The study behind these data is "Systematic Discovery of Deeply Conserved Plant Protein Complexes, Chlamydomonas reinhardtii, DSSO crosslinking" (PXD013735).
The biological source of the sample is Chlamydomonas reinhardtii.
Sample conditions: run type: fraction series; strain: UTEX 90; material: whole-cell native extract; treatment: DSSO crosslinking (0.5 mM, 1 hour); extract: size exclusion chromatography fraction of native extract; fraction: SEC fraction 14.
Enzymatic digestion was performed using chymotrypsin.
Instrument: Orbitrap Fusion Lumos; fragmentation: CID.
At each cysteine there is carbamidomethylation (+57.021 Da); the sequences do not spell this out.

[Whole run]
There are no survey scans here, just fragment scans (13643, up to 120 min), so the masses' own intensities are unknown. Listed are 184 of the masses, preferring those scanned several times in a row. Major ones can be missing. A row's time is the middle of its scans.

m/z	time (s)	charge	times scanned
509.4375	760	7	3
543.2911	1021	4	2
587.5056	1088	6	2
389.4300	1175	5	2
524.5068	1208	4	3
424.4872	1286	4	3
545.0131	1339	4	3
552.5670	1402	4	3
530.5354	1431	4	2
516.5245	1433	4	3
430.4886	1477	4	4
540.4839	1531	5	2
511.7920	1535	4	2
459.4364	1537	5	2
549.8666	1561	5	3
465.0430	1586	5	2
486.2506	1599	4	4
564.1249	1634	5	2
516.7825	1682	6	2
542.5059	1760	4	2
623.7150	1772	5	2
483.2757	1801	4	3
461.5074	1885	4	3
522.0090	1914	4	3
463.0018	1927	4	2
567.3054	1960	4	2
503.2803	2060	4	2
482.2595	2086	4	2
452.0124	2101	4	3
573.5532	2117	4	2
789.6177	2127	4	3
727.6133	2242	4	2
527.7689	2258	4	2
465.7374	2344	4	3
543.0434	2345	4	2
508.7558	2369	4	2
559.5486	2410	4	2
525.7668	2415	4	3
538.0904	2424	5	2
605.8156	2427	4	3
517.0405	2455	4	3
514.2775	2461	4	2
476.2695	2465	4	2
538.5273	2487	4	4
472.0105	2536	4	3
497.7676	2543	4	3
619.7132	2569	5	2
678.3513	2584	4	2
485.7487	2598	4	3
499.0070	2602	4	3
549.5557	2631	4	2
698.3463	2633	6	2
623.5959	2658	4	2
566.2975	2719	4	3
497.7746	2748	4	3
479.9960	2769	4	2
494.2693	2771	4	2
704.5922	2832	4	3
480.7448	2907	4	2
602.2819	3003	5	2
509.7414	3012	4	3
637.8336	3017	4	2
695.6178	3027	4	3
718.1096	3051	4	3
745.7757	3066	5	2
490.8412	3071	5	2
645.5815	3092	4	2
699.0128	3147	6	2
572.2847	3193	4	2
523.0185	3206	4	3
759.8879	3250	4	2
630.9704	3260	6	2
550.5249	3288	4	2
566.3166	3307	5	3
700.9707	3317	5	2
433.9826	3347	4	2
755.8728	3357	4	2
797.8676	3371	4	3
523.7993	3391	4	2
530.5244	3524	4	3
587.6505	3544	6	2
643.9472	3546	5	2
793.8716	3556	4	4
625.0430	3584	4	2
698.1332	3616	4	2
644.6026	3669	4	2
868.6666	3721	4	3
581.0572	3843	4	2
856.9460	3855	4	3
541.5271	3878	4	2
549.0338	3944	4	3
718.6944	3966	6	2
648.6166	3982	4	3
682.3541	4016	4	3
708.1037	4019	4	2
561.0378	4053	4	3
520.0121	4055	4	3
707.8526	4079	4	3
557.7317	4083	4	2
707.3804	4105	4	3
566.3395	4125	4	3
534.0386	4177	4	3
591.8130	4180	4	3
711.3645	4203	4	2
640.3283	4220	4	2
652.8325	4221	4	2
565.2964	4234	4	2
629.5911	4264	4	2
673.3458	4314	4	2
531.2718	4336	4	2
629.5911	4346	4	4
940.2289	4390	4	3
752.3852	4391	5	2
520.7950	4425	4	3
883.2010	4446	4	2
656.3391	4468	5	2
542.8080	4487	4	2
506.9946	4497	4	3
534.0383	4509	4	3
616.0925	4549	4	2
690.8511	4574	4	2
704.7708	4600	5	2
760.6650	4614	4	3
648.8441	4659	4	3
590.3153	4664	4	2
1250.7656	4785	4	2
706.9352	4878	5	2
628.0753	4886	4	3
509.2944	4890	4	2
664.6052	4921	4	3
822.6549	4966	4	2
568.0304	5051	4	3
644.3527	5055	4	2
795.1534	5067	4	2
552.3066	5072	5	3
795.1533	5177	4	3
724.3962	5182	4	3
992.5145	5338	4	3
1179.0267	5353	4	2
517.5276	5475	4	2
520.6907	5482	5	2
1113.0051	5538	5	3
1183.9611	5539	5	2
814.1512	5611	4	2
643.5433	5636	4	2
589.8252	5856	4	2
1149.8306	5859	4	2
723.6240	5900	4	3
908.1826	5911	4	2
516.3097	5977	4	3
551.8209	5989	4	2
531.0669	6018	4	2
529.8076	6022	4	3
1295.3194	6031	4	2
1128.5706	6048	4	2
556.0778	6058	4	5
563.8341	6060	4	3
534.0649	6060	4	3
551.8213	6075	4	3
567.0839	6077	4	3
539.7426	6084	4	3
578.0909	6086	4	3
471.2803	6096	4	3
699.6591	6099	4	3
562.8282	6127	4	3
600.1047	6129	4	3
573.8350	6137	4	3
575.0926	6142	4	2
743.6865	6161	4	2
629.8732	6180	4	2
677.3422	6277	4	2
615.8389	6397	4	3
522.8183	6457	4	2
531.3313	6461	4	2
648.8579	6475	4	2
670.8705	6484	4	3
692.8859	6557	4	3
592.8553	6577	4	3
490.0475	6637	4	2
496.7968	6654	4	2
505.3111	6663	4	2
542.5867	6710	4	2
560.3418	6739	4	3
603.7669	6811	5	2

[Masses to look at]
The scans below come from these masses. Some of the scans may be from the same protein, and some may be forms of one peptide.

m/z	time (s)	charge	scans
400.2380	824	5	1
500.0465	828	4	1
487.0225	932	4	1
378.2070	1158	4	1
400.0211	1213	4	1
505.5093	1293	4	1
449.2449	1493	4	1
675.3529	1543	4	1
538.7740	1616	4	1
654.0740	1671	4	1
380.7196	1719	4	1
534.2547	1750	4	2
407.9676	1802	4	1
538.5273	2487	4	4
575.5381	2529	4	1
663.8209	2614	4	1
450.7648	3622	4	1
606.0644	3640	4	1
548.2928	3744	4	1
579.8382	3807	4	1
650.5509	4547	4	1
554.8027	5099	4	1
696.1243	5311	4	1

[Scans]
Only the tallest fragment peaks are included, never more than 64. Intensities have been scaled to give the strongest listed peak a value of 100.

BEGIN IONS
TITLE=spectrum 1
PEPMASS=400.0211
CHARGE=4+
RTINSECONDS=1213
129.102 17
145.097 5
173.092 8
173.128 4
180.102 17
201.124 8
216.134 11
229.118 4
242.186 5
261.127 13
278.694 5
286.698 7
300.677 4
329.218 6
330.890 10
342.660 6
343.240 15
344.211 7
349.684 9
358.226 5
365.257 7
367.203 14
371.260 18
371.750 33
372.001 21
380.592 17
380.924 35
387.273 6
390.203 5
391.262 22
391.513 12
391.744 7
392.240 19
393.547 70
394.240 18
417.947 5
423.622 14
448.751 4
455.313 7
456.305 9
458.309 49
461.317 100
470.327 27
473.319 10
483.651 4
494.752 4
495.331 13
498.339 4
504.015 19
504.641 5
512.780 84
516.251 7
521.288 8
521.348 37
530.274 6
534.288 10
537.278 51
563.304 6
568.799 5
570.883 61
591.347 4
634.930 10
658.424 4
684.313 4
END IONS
Peak assignments:
387.273	y3+ +RVL
458.309	y4+ +A
658.424	y6+ +SI
521.348	y9++ +VRK
570.883	y10++ +V
380.924	y10+++
634.930	y11++ +K
423.622	y11+++
461.317	y12+++ +I
504.015	y13+++ +K
216.134	b2+ +SK
329.218	b3+ +I
278.694	b5++ +KV
470.327	b8++ +VRK
380.592	b10+++ +SI
456.305	b12+++ +AR
First choice: SKIKVVRKSIARVL
Estimated confidence: very high

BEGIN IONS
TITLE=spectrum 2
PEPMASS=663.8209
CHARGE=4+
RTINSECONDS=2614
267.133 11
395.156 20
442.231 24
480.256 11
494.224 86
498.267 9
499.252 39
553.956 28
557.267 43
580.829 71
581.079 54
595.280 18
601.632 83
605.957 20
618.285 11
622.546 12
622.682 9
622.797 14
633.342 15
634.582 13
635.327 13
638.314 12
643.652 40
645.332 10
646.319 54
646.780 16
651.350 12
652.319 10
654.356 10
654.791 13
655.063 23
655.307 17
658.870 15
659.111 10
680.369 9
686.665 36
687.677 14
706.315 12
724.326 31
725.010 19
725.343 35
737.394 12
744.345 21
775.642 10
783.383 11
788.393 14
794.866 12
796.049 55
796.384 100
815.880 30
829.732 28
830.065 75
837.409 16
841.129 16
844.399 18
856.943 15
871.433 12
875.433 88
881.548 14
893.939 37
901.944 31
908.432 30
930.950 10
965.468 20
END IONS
Peak assignments:
267.133	y2+ +TF
480.256	y4+ +GR
595.280	y5+ +D
724.326	y6+ +E
837.409	y7+ +L
965.468	y8+ +Q
744.345	b13++
794.866	b14++ +T
844.399	b15++ +V
908.432	b16++ +Q
605.957	b16+++
643.652	b17+++ +L
686.665	b18+++ +E
725.010	b19+++ +D
796.049	b21+++ +GR
829.732	b22+++ +T
706.315	y6-H2O+
725.343	b19+++ isotope
796.384	b21+++ isotope
830.065	b22+++ isotope
First choice: TERRNDTTGNNEVTVQLEDGRTF
Estimated confidence: high

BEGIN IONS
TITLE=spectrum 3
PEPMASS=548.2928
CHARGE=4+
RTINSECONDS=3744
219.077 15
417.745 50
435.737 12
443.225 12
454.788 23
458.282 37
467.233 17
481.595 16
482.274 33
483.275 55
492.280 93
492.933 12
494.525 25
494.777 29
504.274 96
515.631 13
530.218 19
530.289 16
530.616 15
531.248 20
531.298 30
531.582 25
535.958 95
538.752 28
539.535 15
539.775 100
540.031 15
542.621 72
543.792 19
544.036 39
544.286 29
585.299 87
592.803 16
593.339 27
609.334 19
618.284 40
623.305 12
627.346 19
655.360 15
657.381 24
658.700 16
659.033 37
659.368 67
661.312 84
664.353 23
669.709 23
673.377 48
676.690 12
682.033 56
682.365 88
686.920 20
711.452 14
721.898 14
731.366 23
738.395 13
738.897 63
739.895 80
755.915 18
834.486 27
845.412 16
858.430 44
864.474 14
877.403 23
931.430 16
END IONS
Peak assignments:
618.284	y5+
731.366	y6+ +I
845.412	y7+ +N
543.792	y9++ +IK
593.339	y10++ +V
657.381	y11++ +K
721.898	y12++ +E
535.958	y13+++ +Y
585.299	b5+
877.403	b7+ +YE
609.334	b10++ +KVI
673.377	b11++ +K
682.033	b17+++
544.036	precursor-NH3++++
544.286	precursor-NH3++++ isotope
682.365	b17+++ isotope
First choice: RELADYEKVIKNIERGEQ
Estimated confidence: very high

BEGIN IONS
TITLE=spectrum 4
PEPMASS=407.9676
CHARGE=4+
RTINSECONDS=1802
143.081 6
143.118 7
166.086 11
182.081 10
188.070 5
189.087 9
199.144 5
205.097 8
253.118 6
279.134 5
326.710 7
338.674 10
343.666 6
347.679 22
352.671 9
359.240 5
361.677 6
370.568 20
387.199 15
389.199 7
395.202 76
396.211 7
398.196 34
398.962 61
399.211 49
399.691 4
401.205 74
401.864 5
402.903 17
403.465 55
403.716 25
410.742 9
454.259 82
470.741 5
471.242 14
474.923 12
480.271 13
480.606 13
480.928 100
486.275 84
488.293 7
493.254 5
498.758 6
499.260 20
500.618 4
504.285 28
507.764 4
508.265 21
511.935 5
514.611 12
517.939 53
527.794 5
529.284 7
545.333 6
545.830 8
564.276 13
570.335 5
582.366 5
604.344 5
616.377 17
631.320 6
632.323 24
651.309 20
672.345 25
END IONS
Peak assignments:
166.086	y1+ +F
410.742	y7++
454.259	y8++ +S
527.794	y9++ +F
480.928	y13+++
514.611	y14+++ +T
189.087	b2+ +ST
361.677	b7++
279.134	b6-H2O++
352.671	b7-H2O++
403.465	precursor-H2O++++
403.716	precursor-NH3++++
387.199	int(GKNS)
First choice: STGKNSFSGLARRTF
Estimated confidence: high

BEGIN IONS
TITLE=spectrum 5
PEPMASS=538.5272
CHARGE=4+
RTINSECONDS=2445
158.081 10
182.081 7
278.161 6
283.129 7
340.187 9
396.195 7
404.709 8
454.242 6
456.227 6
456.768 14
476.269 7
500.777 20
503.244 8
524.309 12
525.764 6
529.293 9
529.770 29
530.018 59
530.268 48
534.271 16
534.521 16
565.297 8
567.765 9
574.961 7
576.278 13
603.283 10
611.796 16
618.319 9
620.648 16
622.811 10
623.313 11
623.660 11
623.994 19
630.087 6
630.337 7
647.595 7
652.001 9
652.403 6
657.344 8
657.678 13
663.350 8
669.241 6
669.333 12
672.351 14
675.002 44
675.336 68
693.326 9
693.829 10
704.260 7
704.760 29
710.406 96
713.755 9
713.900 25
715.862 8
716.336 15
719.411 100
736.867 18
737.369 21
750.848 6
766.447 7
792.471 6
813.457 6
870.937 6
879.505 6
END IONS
Peak assignments:
182.081	y1+ +Y
283.129	y2+ +T
524.309	y4+ +IK
652.403	y5+ +K
766.447	y6+ +N
500.777	y8++ +AY
565.297	y9++ +E
622.811	y10++ +D
672.351	y11++ +V
736.867	y12++ +E
574.961	y14+++ +LH
620.648	y15+++ +H
675.002	y16+++ +Y
340.187	b5++
404.709	b6++ +E
454.242	b7++ +V
576.278	b9++ +DE
611.796	b10++ +A
693.326	b11++ +Y
870.937	b14++ +NKI
623.660	b15+++ +K
657.344	b16+++ +T
396.195	b6-NH3++
503.244	b8-NH3++
567.765	b9-NH3++
603.283	b10-NH3++
534.271	precursor-NH3++++
534.521	precursor-NH3++++ isotope
623.313	y10++ isotope
623.994	b15+++ isotope
657.678	b16+++ isotope
675.336	y16+++ isotope
693.829	b11++ isotope
737.369	y12++ isotope
First choice: KYHLHEVDEAYNKIKTY
Estimated confidence: very high

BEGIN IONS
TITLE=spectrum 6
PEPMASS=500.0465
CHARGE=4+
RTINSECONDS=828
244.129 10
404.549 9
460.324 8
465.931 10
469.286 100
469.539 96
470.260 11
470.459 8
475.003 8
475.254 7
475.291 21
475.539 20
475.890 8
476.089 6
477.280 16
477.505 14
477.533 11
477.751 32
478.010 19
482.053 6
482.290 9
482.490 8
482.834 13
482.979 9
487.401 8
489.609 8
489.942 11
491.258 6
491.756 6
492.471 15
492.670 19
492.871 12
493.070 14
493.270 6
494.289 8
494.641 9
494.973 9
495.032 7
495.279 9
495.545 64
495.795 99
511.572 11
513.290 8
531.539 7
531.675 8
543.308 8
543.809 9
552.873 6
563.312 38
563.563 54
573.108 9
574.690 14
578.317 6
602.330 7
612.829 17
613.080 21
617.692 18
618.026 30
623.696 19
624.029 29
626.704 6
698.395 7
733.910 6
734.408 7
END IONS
Peak assignments: no assignments
First choice: unassigned

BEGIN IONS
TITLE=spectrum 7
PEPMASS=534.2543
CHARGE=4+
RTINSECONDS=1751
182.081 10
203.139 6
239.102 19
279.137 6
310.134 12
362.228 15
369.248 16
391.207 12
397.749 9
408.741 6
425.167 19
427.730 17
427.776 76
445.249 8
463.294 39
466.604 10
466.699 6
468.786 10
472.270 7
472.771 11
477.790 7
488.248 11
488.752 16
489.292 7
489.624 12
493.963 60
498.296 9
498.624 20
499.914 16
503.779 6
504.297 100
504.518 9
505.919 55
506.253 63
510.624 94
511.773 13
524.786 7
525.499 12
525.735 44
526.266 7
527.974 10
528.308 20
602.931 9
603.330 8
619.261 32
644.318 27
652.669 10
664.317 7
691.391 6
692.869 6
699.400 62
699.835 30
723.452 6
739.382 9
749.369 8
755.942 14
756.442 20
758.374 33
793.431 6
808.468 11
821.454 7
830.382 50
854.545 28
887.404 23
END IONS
Peak assignments: no assignments
First choice: no confident match

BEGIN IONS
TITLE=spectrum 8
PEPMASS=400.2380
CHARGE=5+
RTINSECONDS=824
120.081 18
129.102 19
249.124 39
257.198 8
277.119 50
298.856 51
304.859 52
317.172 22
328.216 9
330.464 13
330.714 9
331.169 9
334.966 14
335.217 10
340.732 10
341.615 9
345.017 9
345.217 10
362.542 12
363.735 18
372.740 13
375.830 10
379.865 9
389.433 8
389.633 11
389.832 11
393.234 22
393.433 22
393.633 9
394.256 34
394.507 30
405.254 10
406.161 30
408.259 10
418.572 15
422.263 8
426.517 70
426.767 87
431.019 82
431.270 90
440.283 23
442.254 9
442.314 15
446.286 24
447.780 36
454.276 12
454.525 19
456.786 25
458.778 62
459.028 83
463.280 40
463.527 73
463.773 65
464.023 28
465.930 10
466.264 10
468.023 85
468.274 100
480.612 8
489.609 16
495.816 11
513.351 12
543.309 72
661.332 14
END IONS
Peak assignments:
372.740	y8++
408.259	y9++ +A
456.786	y10++ +P
304.859	y10+++
446.286	y14+++
345.017	y17^5 +ERV
277.119	b2+ +FE
406.161	b3+ +E
661.332	b5+ +RV
331.169	b5++
543.309	b9++
362.542	b9+++
418.572	b11+++ +PA
442.254	b12+++ +A
465.930	b13+++ +A
489.609	b14+++ +A
129.102	y1-H2O+
257.198	y2-H2O+
442.314	y4-H2O+
249.124	a2+
120.081	imm F
345.217	y17^5 isotope
466.264	b13+++ isotope
First choice: FEERVPKAKPAAAAAGKKK
Estimated confidence: very high

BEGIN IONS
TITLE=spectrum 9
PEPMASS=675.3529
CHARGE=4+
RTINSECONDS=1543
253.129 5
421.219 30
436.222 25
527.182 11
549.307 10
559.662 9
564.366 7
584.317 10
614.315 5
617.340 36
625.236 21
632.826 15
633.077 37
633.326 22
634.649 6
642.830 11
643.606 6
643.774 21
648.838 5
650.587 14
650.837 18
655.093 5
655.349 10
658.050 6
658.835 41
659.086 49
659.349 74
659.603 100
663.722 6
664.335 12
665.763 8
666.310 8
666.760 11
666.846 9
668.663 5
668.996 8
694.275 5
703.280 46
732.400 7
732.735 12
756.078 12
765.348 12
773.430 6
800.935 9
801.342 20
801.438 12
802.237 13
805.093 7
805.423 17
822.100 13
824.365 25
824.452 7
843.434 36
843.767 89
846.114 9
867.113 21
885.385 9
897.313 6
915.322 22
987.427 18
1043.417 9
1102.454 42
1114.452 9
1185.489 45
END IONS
Peak assignments:
564.366	y9++
559.662	y13+++
732.400	y18+++
756.078	y19+++ +A
805.093	y20+++ +M(+15.99)
843.434	y21+++ +D
632.826	y21++++
867.113	y22+++ +A
650.587	y22++++
1185.489	b11+
633.077	y21++++ isotope
633.326	y21++++ 2nd isotope
650.837	y22++++ isotope
732.735	y18+++ isotope
805.423	y20+++ isotope
843.767	y21+++ isotope
First choice: VADM(+15.99)AAKGM(+15.99)DYEKEKLKKRIDNL
Estimated confidence: high

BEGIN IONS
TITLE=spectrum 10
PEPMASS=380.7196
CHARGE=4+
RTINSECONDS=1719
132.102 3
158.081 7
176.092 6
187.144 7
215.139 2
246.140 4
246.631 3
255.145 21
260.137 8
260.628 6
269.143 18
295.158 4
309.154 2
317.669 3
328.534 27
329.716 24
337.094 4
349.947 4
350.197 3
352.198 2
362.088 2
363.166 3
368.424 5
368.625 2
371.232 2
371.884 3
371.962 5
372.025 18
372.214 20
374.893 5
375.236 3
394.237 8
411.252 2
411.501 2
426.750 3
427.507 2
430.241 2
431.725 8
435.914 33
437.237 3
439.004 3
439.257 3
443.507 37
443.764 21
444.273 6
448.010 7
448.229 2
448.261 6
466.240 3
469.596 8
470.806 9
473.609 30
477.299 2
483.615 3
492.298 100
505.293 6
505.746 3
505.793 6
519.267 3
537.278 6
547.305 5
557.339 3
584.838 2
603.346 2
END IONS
Peak assignments:
132.102	y1+ +L
329.716	y5++
394.237	y6++ +E
492.298	y8++ +PV
328.534	y8+++
584.838	y10++ +NA
435.914	y11+++ +H
473.609	y12+++ +I
215.139	b2+ +TI
352.198	b3+ +H
466.240	b4+ +N
537.278	b5+ +A
269.143	b5++
317.669	b6++ +P
431.725	b8++ +VE
371.232	y3-H2O+
372.214	y3-NH3+
448.229	b4-H2O+
519.267	b5-H2O+
260.137	b5-H2O++
260.628	b5-NH3++
309.154	b6-NH3++
187.144	a2+
439.257	int(PVEL)
First choice: TIHNAPVELREKL
Estimated confidence: very high

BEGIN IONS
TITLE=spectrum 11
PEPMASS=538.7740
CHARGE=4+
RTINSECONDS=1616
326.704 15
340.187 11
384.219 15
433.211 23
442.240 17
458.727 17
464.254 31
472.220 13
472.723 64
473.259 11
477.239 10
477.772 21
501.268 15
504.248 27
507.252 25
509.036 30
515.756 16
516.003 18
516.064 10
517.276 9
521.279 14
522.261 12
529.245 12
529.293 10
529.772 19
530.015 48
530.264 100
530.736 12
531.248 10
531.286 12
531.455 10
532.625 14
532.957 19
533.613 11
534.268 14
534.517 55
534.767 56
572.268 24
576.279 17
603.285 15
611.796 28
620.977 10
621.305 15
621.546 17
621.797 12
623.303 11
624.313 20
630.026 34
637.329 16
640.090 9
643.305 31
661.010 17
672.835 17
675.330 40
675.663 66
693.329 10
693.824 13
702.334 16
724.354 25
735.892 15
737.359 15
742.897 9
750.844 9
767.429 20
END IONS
Against scan 5, the neutral mass is about 0.99 Da heavier. The peaks in common include that scan's b5++, b9++, b10++ and b11++. Moved by the same mass, divided by the ion's charge: that scan's y6+ to 767.429, y8++ to 501.268, y10++ to 623.303, y11++ to 672.835, y12++ to 737.359.
Peak assignments:
326.704	y5++
767.429	y6+ +N(+0.98)
384.219	y6++
501.268	y8++ +AY
623.303	y10++ +DE
672.835	y11++ +V
737.359	y12++ +E
620.977	y15+++ +HLH
675.330	y16+++ +Y
340.187	b5++
576.279	b9++
611.796	b10++ +A
693.329	b11++ +Y
750.844	b12++ +N(+0.98)
603.285	b10-NH3++
534.268	precursor-H2O++++
534.517	precursor-NH3++++
534.767	precursor-NH3++++ isotope
675.663	y16+++ isotope
First choice: KYHLHEVDEAYN(+0.98)KIKTY
Estimated confidence: very high

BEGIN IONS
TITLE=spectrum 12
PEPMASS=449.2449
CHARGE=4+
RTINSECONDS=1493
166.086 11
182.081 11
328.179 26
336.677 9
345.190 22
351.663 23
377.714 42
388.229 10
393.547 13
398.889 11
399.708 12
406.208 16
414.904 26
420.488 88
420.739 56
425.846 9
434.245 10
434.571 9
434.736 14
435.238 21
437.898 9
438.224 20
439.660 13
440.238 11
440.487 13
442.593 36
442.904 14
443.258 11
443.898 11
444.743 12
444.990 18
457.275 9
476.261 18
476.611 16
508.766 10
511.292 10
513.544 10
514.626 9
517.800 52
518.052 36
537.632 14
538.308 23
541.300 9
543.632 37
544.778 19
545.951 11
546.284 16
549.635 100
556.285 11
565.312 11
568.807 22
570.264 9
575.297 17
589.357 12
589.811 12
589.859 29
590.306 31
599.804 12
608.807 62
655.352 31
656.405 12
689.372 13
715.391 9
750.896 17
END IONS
Peak assignments:
166.086	y1+ +F
398.889	y9+++
420.488	y13++++
508.766	b8++
565.312	b9++ +L
414.904	b10+++ +L
750.896	b12++ +EE
543.632	b13+++ +K
444.743	precursor-H2O++++
444.990	precursor-NH3++++
420.739	y13++++ isotope
First choice: DARKECKKLLEEKF
Estimated confidence: very low

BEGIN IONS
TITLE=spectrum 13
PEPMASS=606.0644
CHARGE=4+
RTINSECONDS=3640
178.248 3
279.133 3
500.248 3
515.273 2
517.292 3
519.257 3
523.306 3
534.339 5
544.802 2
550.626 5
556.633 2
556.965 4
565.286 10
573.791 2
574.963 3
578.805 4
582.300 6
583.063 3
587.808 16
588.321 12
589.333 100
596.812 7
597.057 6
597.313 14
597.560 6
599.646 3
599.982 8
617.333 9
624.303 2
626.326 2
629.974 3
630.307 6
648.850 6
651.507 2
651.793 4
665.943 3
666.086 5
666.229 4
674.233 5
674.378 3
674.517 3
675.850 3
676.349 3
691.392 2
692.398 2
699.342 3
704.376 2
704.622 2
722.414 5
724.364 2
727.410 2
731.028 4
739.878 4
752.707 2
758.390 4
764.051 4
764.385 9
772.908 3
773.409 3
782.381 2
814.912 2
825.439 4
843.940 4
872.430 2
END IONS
Peak assignments:
534.339	y4+
814.912	b17++
872.430	b18++ +D
629.974	b20+++ +GS
731.028	b22+++ +FR
764.051	b23+++ +V
630.307	b20+++ isotope
764.385	b23+++ isotope
First choice: KSSDLEVGVVRAGSEGGDGSFRVL
Estimated confidence: low

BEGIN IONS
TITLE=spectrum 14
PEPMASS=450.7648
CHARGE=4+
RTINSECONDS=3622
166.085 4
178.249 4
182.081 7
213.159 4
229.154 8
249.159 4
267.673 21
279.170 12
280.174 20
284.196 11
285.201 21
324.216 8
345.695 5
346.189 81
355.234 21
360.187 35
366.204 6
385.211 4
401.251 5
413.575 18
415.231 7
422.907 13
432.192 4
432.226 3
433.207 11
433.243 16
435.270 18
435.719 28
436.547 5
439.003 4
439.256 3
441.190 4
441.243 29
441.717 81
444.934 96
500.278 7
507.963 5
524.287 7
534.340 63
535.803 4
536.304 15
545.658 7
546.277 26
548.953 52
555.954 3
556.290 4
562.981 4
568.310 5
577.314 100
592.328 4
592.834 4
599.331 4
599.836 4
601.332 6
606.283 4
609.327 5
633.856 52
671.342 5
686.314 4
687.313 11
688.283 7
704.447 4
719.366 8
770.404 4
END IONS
Peak assignments:
166.085	y1+ +F
279.170	y2+ +L
435.270	y3+ +R
534.340	y4+ +V
267.673	y4++
324.216	y5++ +I
704.447	y6+ +G
401.251	y7++ +P
500.278	b9++
366.204	b10+++ +P
577.314	b11++ +G
385.211	b11+++
633.856	b12++ +I
422.907	b12+++
507.963	b14+++ +VR
545.658	b15+++ +L
568.310	b11-H2O++
415.231	int(NTAK)
First choice: INTAKKDEVPGIVRLF
Estimated confidence: high

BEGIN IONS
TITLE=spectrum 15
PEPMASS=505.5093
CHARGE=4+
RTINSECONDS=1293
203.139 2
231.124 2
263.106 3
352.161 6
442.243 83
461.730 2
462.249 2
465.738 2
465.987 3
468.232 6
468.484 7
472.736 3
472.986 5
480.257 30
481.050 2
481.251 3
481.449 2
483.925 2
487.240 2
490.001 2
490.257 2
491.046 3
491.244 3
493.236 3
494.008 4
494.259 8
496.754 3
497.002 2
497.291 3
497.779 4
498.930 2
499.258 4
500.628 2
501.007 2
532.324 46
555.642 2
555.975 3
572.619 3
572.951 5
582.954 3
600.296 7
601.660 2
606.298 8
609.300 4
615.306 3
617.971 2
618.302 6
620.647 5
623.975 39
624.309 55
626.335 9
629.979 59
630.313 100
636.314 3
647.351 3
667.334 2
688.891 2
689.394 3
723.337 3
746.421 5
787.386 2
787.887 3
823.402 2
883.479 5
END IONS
Peak assignments:
203.139	y2+ +AL
688.891	y13++
555.642	y15+++ +CK
493.236	b8++
723.337	b12++
787.386	b13++ +K
572.619	b15+++ +AA
629.979	b17+++ +TA
501.007	precursor-H2O++++
555.975	y15+++ isotope
572.951	b15+++ isotope
630.313	b17+++ isotope
689.394	y13++ isotope
787.887	b13++ isotope
First choice: CGHCKTLKPEYAKAATAL
Estimated confidence: high

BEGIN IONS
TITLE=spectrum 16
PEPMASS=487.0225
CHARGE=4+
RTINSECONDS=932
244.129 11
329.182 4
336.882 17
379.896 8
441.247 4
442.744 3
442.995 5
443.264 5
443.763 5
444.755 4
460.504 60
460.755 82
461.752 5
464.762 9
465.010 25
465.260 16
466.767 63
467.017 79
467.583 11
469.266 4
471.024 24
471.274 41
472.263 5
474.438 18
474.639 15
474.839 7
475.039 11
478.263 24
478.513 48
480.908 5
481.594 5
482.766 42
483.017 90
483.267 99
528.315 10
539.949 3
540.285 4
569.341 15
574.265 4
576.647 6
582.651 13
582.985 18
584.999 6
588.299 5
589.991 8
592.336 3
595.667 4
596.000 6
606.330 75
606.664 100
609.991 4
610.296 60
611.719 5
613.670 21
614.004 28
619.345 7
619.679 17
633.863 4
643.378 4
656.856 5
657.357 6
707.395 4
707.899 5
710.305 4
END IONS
Peak assignments:
329.182	y4+
528.315	y6+ +AK
336.882	y10+++
569.341	y11++ +E
379.896	y11+++
633.863	y12++ +E
707.395	y13++ +F
539.949	y15+++ +GM(+15.99)
582.651	y16+++ +K
606.330	y17+++ +A
595.667	b16+++
619.345	b17+++ +A
588.299	b10-NH3++
471.024	precursor-CH4SO++++
482.766	precursor-NH3++++
471.274	precursor-CH4SO++++ isotope
483.017	precursor-NH3++++ isotope
483.267	precursor-NH3++++ 2nd isotope
540.285	y15+++ isotope
582.985	y16+++ isotope
596.000	b16+++ isotope
606.664	y17+++ isotope
707.899	y13++ isotope
First choice: KAKGM(+15.99)FEERVPKAKPAAA
Estimated confidence: very high

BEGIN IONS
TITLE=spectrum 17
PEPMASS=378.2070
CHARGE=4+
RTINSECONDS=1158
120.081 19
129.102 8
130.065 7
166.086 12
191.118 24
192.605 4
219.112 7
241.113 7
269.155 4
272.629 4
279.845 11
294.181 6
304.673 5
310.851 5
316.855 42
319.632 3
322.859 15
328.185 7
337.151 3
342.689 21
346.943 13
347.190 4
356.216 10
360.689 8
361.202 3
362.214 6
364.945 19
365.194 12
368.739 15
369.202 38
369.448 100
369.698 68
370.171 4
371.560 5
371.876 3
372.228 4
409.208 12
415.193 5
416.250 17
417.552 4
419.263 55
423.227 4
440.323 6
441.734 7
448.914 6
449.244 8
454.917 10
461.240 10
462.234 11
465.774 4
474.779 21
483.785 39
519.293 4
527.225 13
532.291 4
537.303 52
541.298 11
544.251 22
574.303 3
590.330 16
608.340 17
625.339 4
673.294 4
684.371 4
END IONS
Peak assignments:
166.086	y1+ +F
294.181	y2+ +K
368.739	y6++
419.263	y7++ +T
279.845	y7+++
483.785	y8++ +E
322.859	y8+++
541.298	y9++ +D
361.202	y9+++
423.227	y10+++ +W
461.240	y11+++ +N
544.251	b4+
272.629	b4++
673.294	b5+ +E
337.151	b5++
448.914	b11+++
474.779	y8-H2O++
532.291	y9-H2O++
527.225	b4-NH3+
120.081	imm F
449.244	b11+++ isotope
First choice: KNWDETVKKSKF
Estimated confidence: very high

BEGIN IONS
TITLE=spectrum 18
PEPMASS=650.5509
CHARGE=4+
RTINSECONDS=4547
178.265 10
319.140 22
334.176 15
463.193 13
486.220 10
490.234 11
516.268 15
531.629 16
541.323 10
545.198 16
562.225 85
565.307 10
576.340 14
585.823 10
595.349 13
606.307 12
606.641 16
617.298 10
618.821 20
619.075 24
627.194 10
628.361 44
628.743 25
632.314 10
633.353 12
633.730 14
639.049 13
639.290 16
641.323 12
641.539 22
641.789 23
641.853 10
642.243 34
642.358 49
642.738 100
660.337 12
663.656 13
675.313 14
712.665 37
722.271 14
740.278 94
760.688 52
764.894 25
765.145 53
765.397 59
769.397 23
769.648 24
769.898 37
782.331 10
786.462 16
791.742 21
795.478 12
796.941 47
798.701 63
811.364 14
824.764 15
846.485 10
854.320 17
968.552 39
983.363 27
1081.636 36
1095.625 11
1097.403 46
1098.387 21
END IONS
Peak assignments:
319.140	y2+ +NW
463.193	y4+ +GS
782.331	b14++
663.656	b18+++
712.665	b19+++ +M(+15.99)
760.688	b21+++ +GS
798.701	b22+++ +N
First choice: DFKDADDERADIGDLKAIM(+15.99)GSNW isolated at M+1
Estimated confidence: low

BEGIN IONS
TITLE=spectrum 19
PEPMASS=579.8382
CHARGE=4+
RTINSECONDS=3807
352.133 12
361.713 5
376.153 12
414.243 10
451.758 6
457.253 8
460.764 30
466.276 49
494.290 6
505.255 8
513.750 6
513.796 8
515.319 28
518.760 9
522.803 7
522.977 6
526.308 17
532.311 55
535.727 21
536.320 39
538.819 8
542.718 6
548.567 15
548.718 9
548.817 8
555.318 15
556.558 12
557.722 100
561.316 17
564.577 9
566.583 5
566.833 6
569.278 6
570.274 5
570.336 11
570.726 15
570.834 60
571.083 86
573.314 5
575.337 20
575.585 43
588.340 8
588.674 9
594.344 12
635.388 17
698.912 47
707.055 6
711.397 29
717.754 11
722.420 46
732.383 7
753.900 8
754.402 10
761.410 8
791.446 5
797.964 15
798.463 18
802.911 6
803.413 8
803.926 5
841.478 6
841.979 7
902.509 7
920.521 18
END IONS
Peak assignments:
536.320	y4+
635.388	y5+ +V
722.420	y6+ +S
361.713	y6++
920.521	y8+ +PT
460.764	y8++
698.912	b12++
466.276	b12+++
797.964	b14++ +PT
532.311	b14+++
841.478	b15++ +S
561.316	b15+++
594.344	b16+++ +V
717.754	b19+++ +TRL
902.509	y8-H2O+
451.758	y8-H2O++
575.337	precursor-H2O++++
575.585	precursor-NH3++++
798.463	b14++ isotope
841.979	b15++ isotope
First choice: VTQKKVQDKLIDPTSVTRLF
Estimated confidence: high

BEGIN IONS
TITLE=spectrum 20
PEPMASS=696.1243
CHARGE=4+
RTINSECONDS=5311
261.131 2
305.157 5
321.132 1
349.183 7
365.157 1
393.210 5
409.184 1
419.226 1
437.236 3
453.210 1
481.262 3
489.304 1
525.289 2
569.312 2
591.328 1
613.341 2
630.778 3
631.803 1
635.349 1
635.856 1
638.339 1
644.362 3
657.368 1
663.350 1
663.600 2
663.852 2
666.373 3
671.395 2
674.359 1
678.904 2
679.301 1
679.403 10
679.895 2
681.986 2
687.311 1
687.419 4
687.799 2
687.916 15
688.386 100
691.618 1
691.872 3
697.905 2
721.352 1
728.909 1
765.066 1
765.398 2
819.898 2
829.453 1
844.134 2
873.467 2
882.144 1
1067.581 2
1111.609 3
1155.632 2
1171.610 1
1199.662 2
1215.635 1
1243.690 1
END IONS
Peak assignments:
489.304	y5+
671.395	y14++
728.909	y15++ +D
882.144	y27+++
453.210	b4+
765.066	b23+++
691.618	precursor-H2O++++
691.872	precursor-NH3++++
765.398	b23+++ isotope
First choice: HDSILAGKDTSSLDAAIRAALADGKATL
Estimated confidence: low

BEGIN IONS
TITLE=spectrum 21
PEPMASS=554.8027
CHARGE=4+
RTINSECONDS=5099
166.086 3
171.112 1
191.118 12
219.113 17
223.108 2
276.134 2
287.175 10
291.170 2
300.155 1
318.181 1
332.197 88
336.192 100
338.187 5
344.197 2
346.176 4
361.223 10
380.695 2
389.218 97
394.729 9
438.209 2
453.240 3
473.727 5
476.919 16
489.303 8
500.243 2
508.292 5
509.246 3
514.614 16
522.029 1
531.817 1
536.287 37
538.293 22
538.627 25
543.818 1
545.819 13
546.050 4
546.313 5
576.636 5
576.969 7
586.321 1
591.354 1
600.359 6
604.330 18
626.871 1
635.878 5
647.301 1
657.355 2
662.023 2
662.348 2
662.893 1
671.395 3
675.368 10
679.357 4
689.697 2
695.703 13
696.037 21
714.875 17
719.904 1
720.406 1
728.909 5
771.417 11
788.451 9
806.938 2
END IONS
Peak assignments:
489.303	y5+
604.330	y6+ +D
675.368	y7+ +A
338.187	y7++
788.451	y8+ +L
394.729	y8++
543.818	y11++ +RAA
600.359	y12++ +I
635.878	y13++ +A
671.395	y14++ +A
728.909	y15++ +D
647.301	b7+
380.695	b8++ +L
438.209	b9++ +D
473.727	b10++ +A
509.246	b11++ +A
679.357	b14++ +IRA
453.240	b14+++
714.875	b15++ +A
476.919	b15+++
771.417	b16++ +L
514.614	b16+++
806.938	b17++ +A
538.293	b17+++
576.636	b18+++ +D
662.023	b21+++ +GKA
695.703	b22+++ +T
586.321	y6-H2O+
657.355	y7-H2O+
591.354	y12-H2O++
626.871	y13-H2O++
719.904	y15-H2O++
500.243	b11-H2O++
300.155	int(LDA)
538.627	b17+++ isotope
576.969	b18+++ isotope
696.037	b22+++ isotope
720.406	y15-H2O++ isotope
First choice: AGKDTSSLDAAIRAALADGKATL
Estimated confidence: very high

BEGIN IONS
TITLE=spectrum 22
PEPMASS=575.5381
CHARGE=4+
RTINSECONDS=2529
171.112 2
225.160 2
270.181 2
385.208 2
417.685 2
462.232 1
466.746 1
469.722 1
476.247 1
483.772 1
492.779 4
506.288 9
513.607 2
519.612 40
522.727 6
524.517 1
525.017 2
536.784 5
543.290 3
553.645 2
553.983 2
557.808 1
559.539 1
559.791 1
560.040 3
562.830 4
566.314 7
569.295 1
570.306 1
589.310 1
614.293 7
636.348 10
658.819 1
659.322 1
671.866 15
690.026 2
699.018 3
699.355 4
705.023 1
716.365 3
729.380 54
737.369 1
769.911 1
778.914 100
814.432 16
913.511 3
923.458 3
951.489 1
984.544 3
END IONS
Peak assignments:
536.784	y9++
658.819	y11++ +ED
690.026	y18+++
614.293	b11++
699.018	b19+++
559.539	precursor-CH4SO++++
559.791	precursor-CH4SO++++ isotope
560.040	precursor-CH4SO++++ 2nd isotope
659.322	y11++ isotope
699.355	b19+++ isotope
First choice: ACKRPAAEVEDAKTM(+15.99)IAVHW
Estimated confidence: low

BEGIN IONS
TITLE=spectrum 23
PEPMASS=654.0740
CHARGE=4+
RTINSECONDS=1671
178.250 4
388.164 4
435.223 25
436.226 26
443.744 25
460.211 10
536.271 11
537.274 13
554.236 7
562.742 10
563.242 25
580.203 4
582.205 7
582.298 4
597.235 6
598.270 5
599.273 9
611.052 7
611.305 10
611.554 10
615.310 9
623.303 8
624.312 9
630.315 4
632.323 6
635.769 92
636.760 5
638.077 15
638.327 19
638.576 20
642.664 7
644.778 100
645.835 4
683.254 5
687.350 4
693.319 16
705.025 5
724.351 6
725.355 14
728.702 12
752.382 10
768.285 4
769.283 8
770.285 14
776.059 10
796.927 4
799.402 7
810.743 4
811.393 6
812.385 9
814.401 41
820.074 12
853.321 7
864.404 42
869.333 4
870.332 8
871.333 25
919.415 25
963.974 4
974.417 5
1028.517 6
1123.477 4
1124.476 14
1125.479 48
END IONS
Peak assignments:
687.350	y6+
443.744	y8++ +AK
615.310	y11++ +VED
799.402	y15++
705.025	y19+++
728.702	y20+++ +A
752.382	y21+++ +A
776.059	y22+++ +A
582.298	y22++++
814.401	y23+++ +D
611.052	y23++++
864.404	b17++
963.974	b19++ +AK
820.074	b24+++
638.077	precursor-CH4SO++++
611.305	y23++++ isotope
611.554	y23++++ 2nd isotope
638.327	precursor-CH4SO++++ isotope
638.576	precursor-CH4SO++++ 2nd isotope
First choice: TADAAAACKRPAAEVEDAKTM(+15.99)IAVH
Estimated confidence: high

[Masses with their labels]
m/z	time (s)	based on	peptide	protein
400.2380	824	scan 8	FEERVPKAKPAAAAAGKKK	Large ribosomal subunit protein uL15/eL18 domain-containing protein (A0A2K3CXF2)
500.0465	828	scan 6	unknown	-
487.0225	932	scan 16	KAKGM(+15.99)FEERVPKAKPAAA	Large ribosomal subunit protein uL15/eL18 domain-containing protein (A0A2K3CXF2)
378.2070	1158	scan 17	KNWDETVKKSKF	PDI
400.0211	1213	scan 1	SKIKVVRKSIARVL	Uncharacterized protein (A8HNX3)
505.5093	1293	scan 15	CGHCKTLKPEYAKAATAL	PDI
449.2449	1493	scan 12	DARKECKKLLEEKF (only a guess)	60S ribosomal protein L27 (A8IQC1), if the peptide is right
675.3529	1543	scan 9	VADM(+15.99)AAKGM(+15.99)DYEKEKLKKRIDNL	Large ribosomal subunit protein uL15/eL18 domain-containing protein (A0A2K3CXF2)
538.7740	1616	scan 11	KYHLHEVDEAYN(+0.98)KIKTY	h43
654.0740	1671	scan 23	TADAAAACKRPAAEVEDAKTM(+15.99)IAVH	h43
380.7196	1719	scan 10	TIHNAPVELREKL	HemA
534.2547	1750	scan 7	unknown	-
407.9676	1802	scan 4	STGKNSFSGLARRTF	h43
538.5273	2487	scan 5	KYHLHEVDEAYNKIKTY	h43
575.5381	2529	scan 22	ACKRPAAEVEDAKTM(+15.99)IAVHW (only a guess)	h43, if the peptide is right
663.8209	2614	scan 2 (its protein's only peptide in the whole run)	TERRNDTTGNNEVTVQLEDGRTF	ZEP1 (rests on one peptide)
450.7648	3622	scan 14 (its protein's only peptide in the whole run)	INTAKKDEVPGIVRLF	PUM-HD domain-containing protein (A0A2K3D4N6) (rests on one peptide)
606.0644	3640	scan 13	KSSDLEVGVVRAGSEGGDGSFRVL (uncertain)	Proteasome subunit alpha type (A8IRE2), if the peptide is right
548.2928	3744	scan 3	RELADYEKVIKNIERGEQ	Chromatin-remodelling complex ATPase ISWI2 (Q4JLR9)
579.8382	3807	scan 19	VTQKKVQDKLIDPTSVTRLF	Proteasome subunit alpha type (A8IRE2)
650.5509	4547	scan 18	DFKDADDERADIGDLKAIM(+15.99)GSNW isolated at M+1 (only a guess)	Chromatin-remodelling complex ATPase ISWI2 (Q4JLR9), if the peptide is right
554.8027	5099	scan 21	AGKDTSSLDAAIRAALADGKATL	h43
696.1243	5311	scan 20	HDSILAGKDTSSLDAAIRAALADGKATL (uncertain)	h43, if the peptide is right

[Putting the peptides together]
- Scans 4, 5, 11, 21 and 23: 4 peptides of Fe-assimilating protein 1 (h43, Q9LD42). These scans cover residues 66-80, 102-124, 135-151 and 262-286 of its 362 residues. Scans 20 and 22 may belong here too.
- Scans 8, 9 and 16: 3 peptides of Large ribosomal subunit protein uL15/eL18 domain-containing protein (CHLRE_14g612450v5, A0A2K3CXF2). These scans cover residues 200-246 of its 246 residues.
- Scans 15 and 17: 2 peptides of Protein disulfide-isomerase (PDI, O48949). These scans cover residues 57-68 and 78-95 of its 532 residues.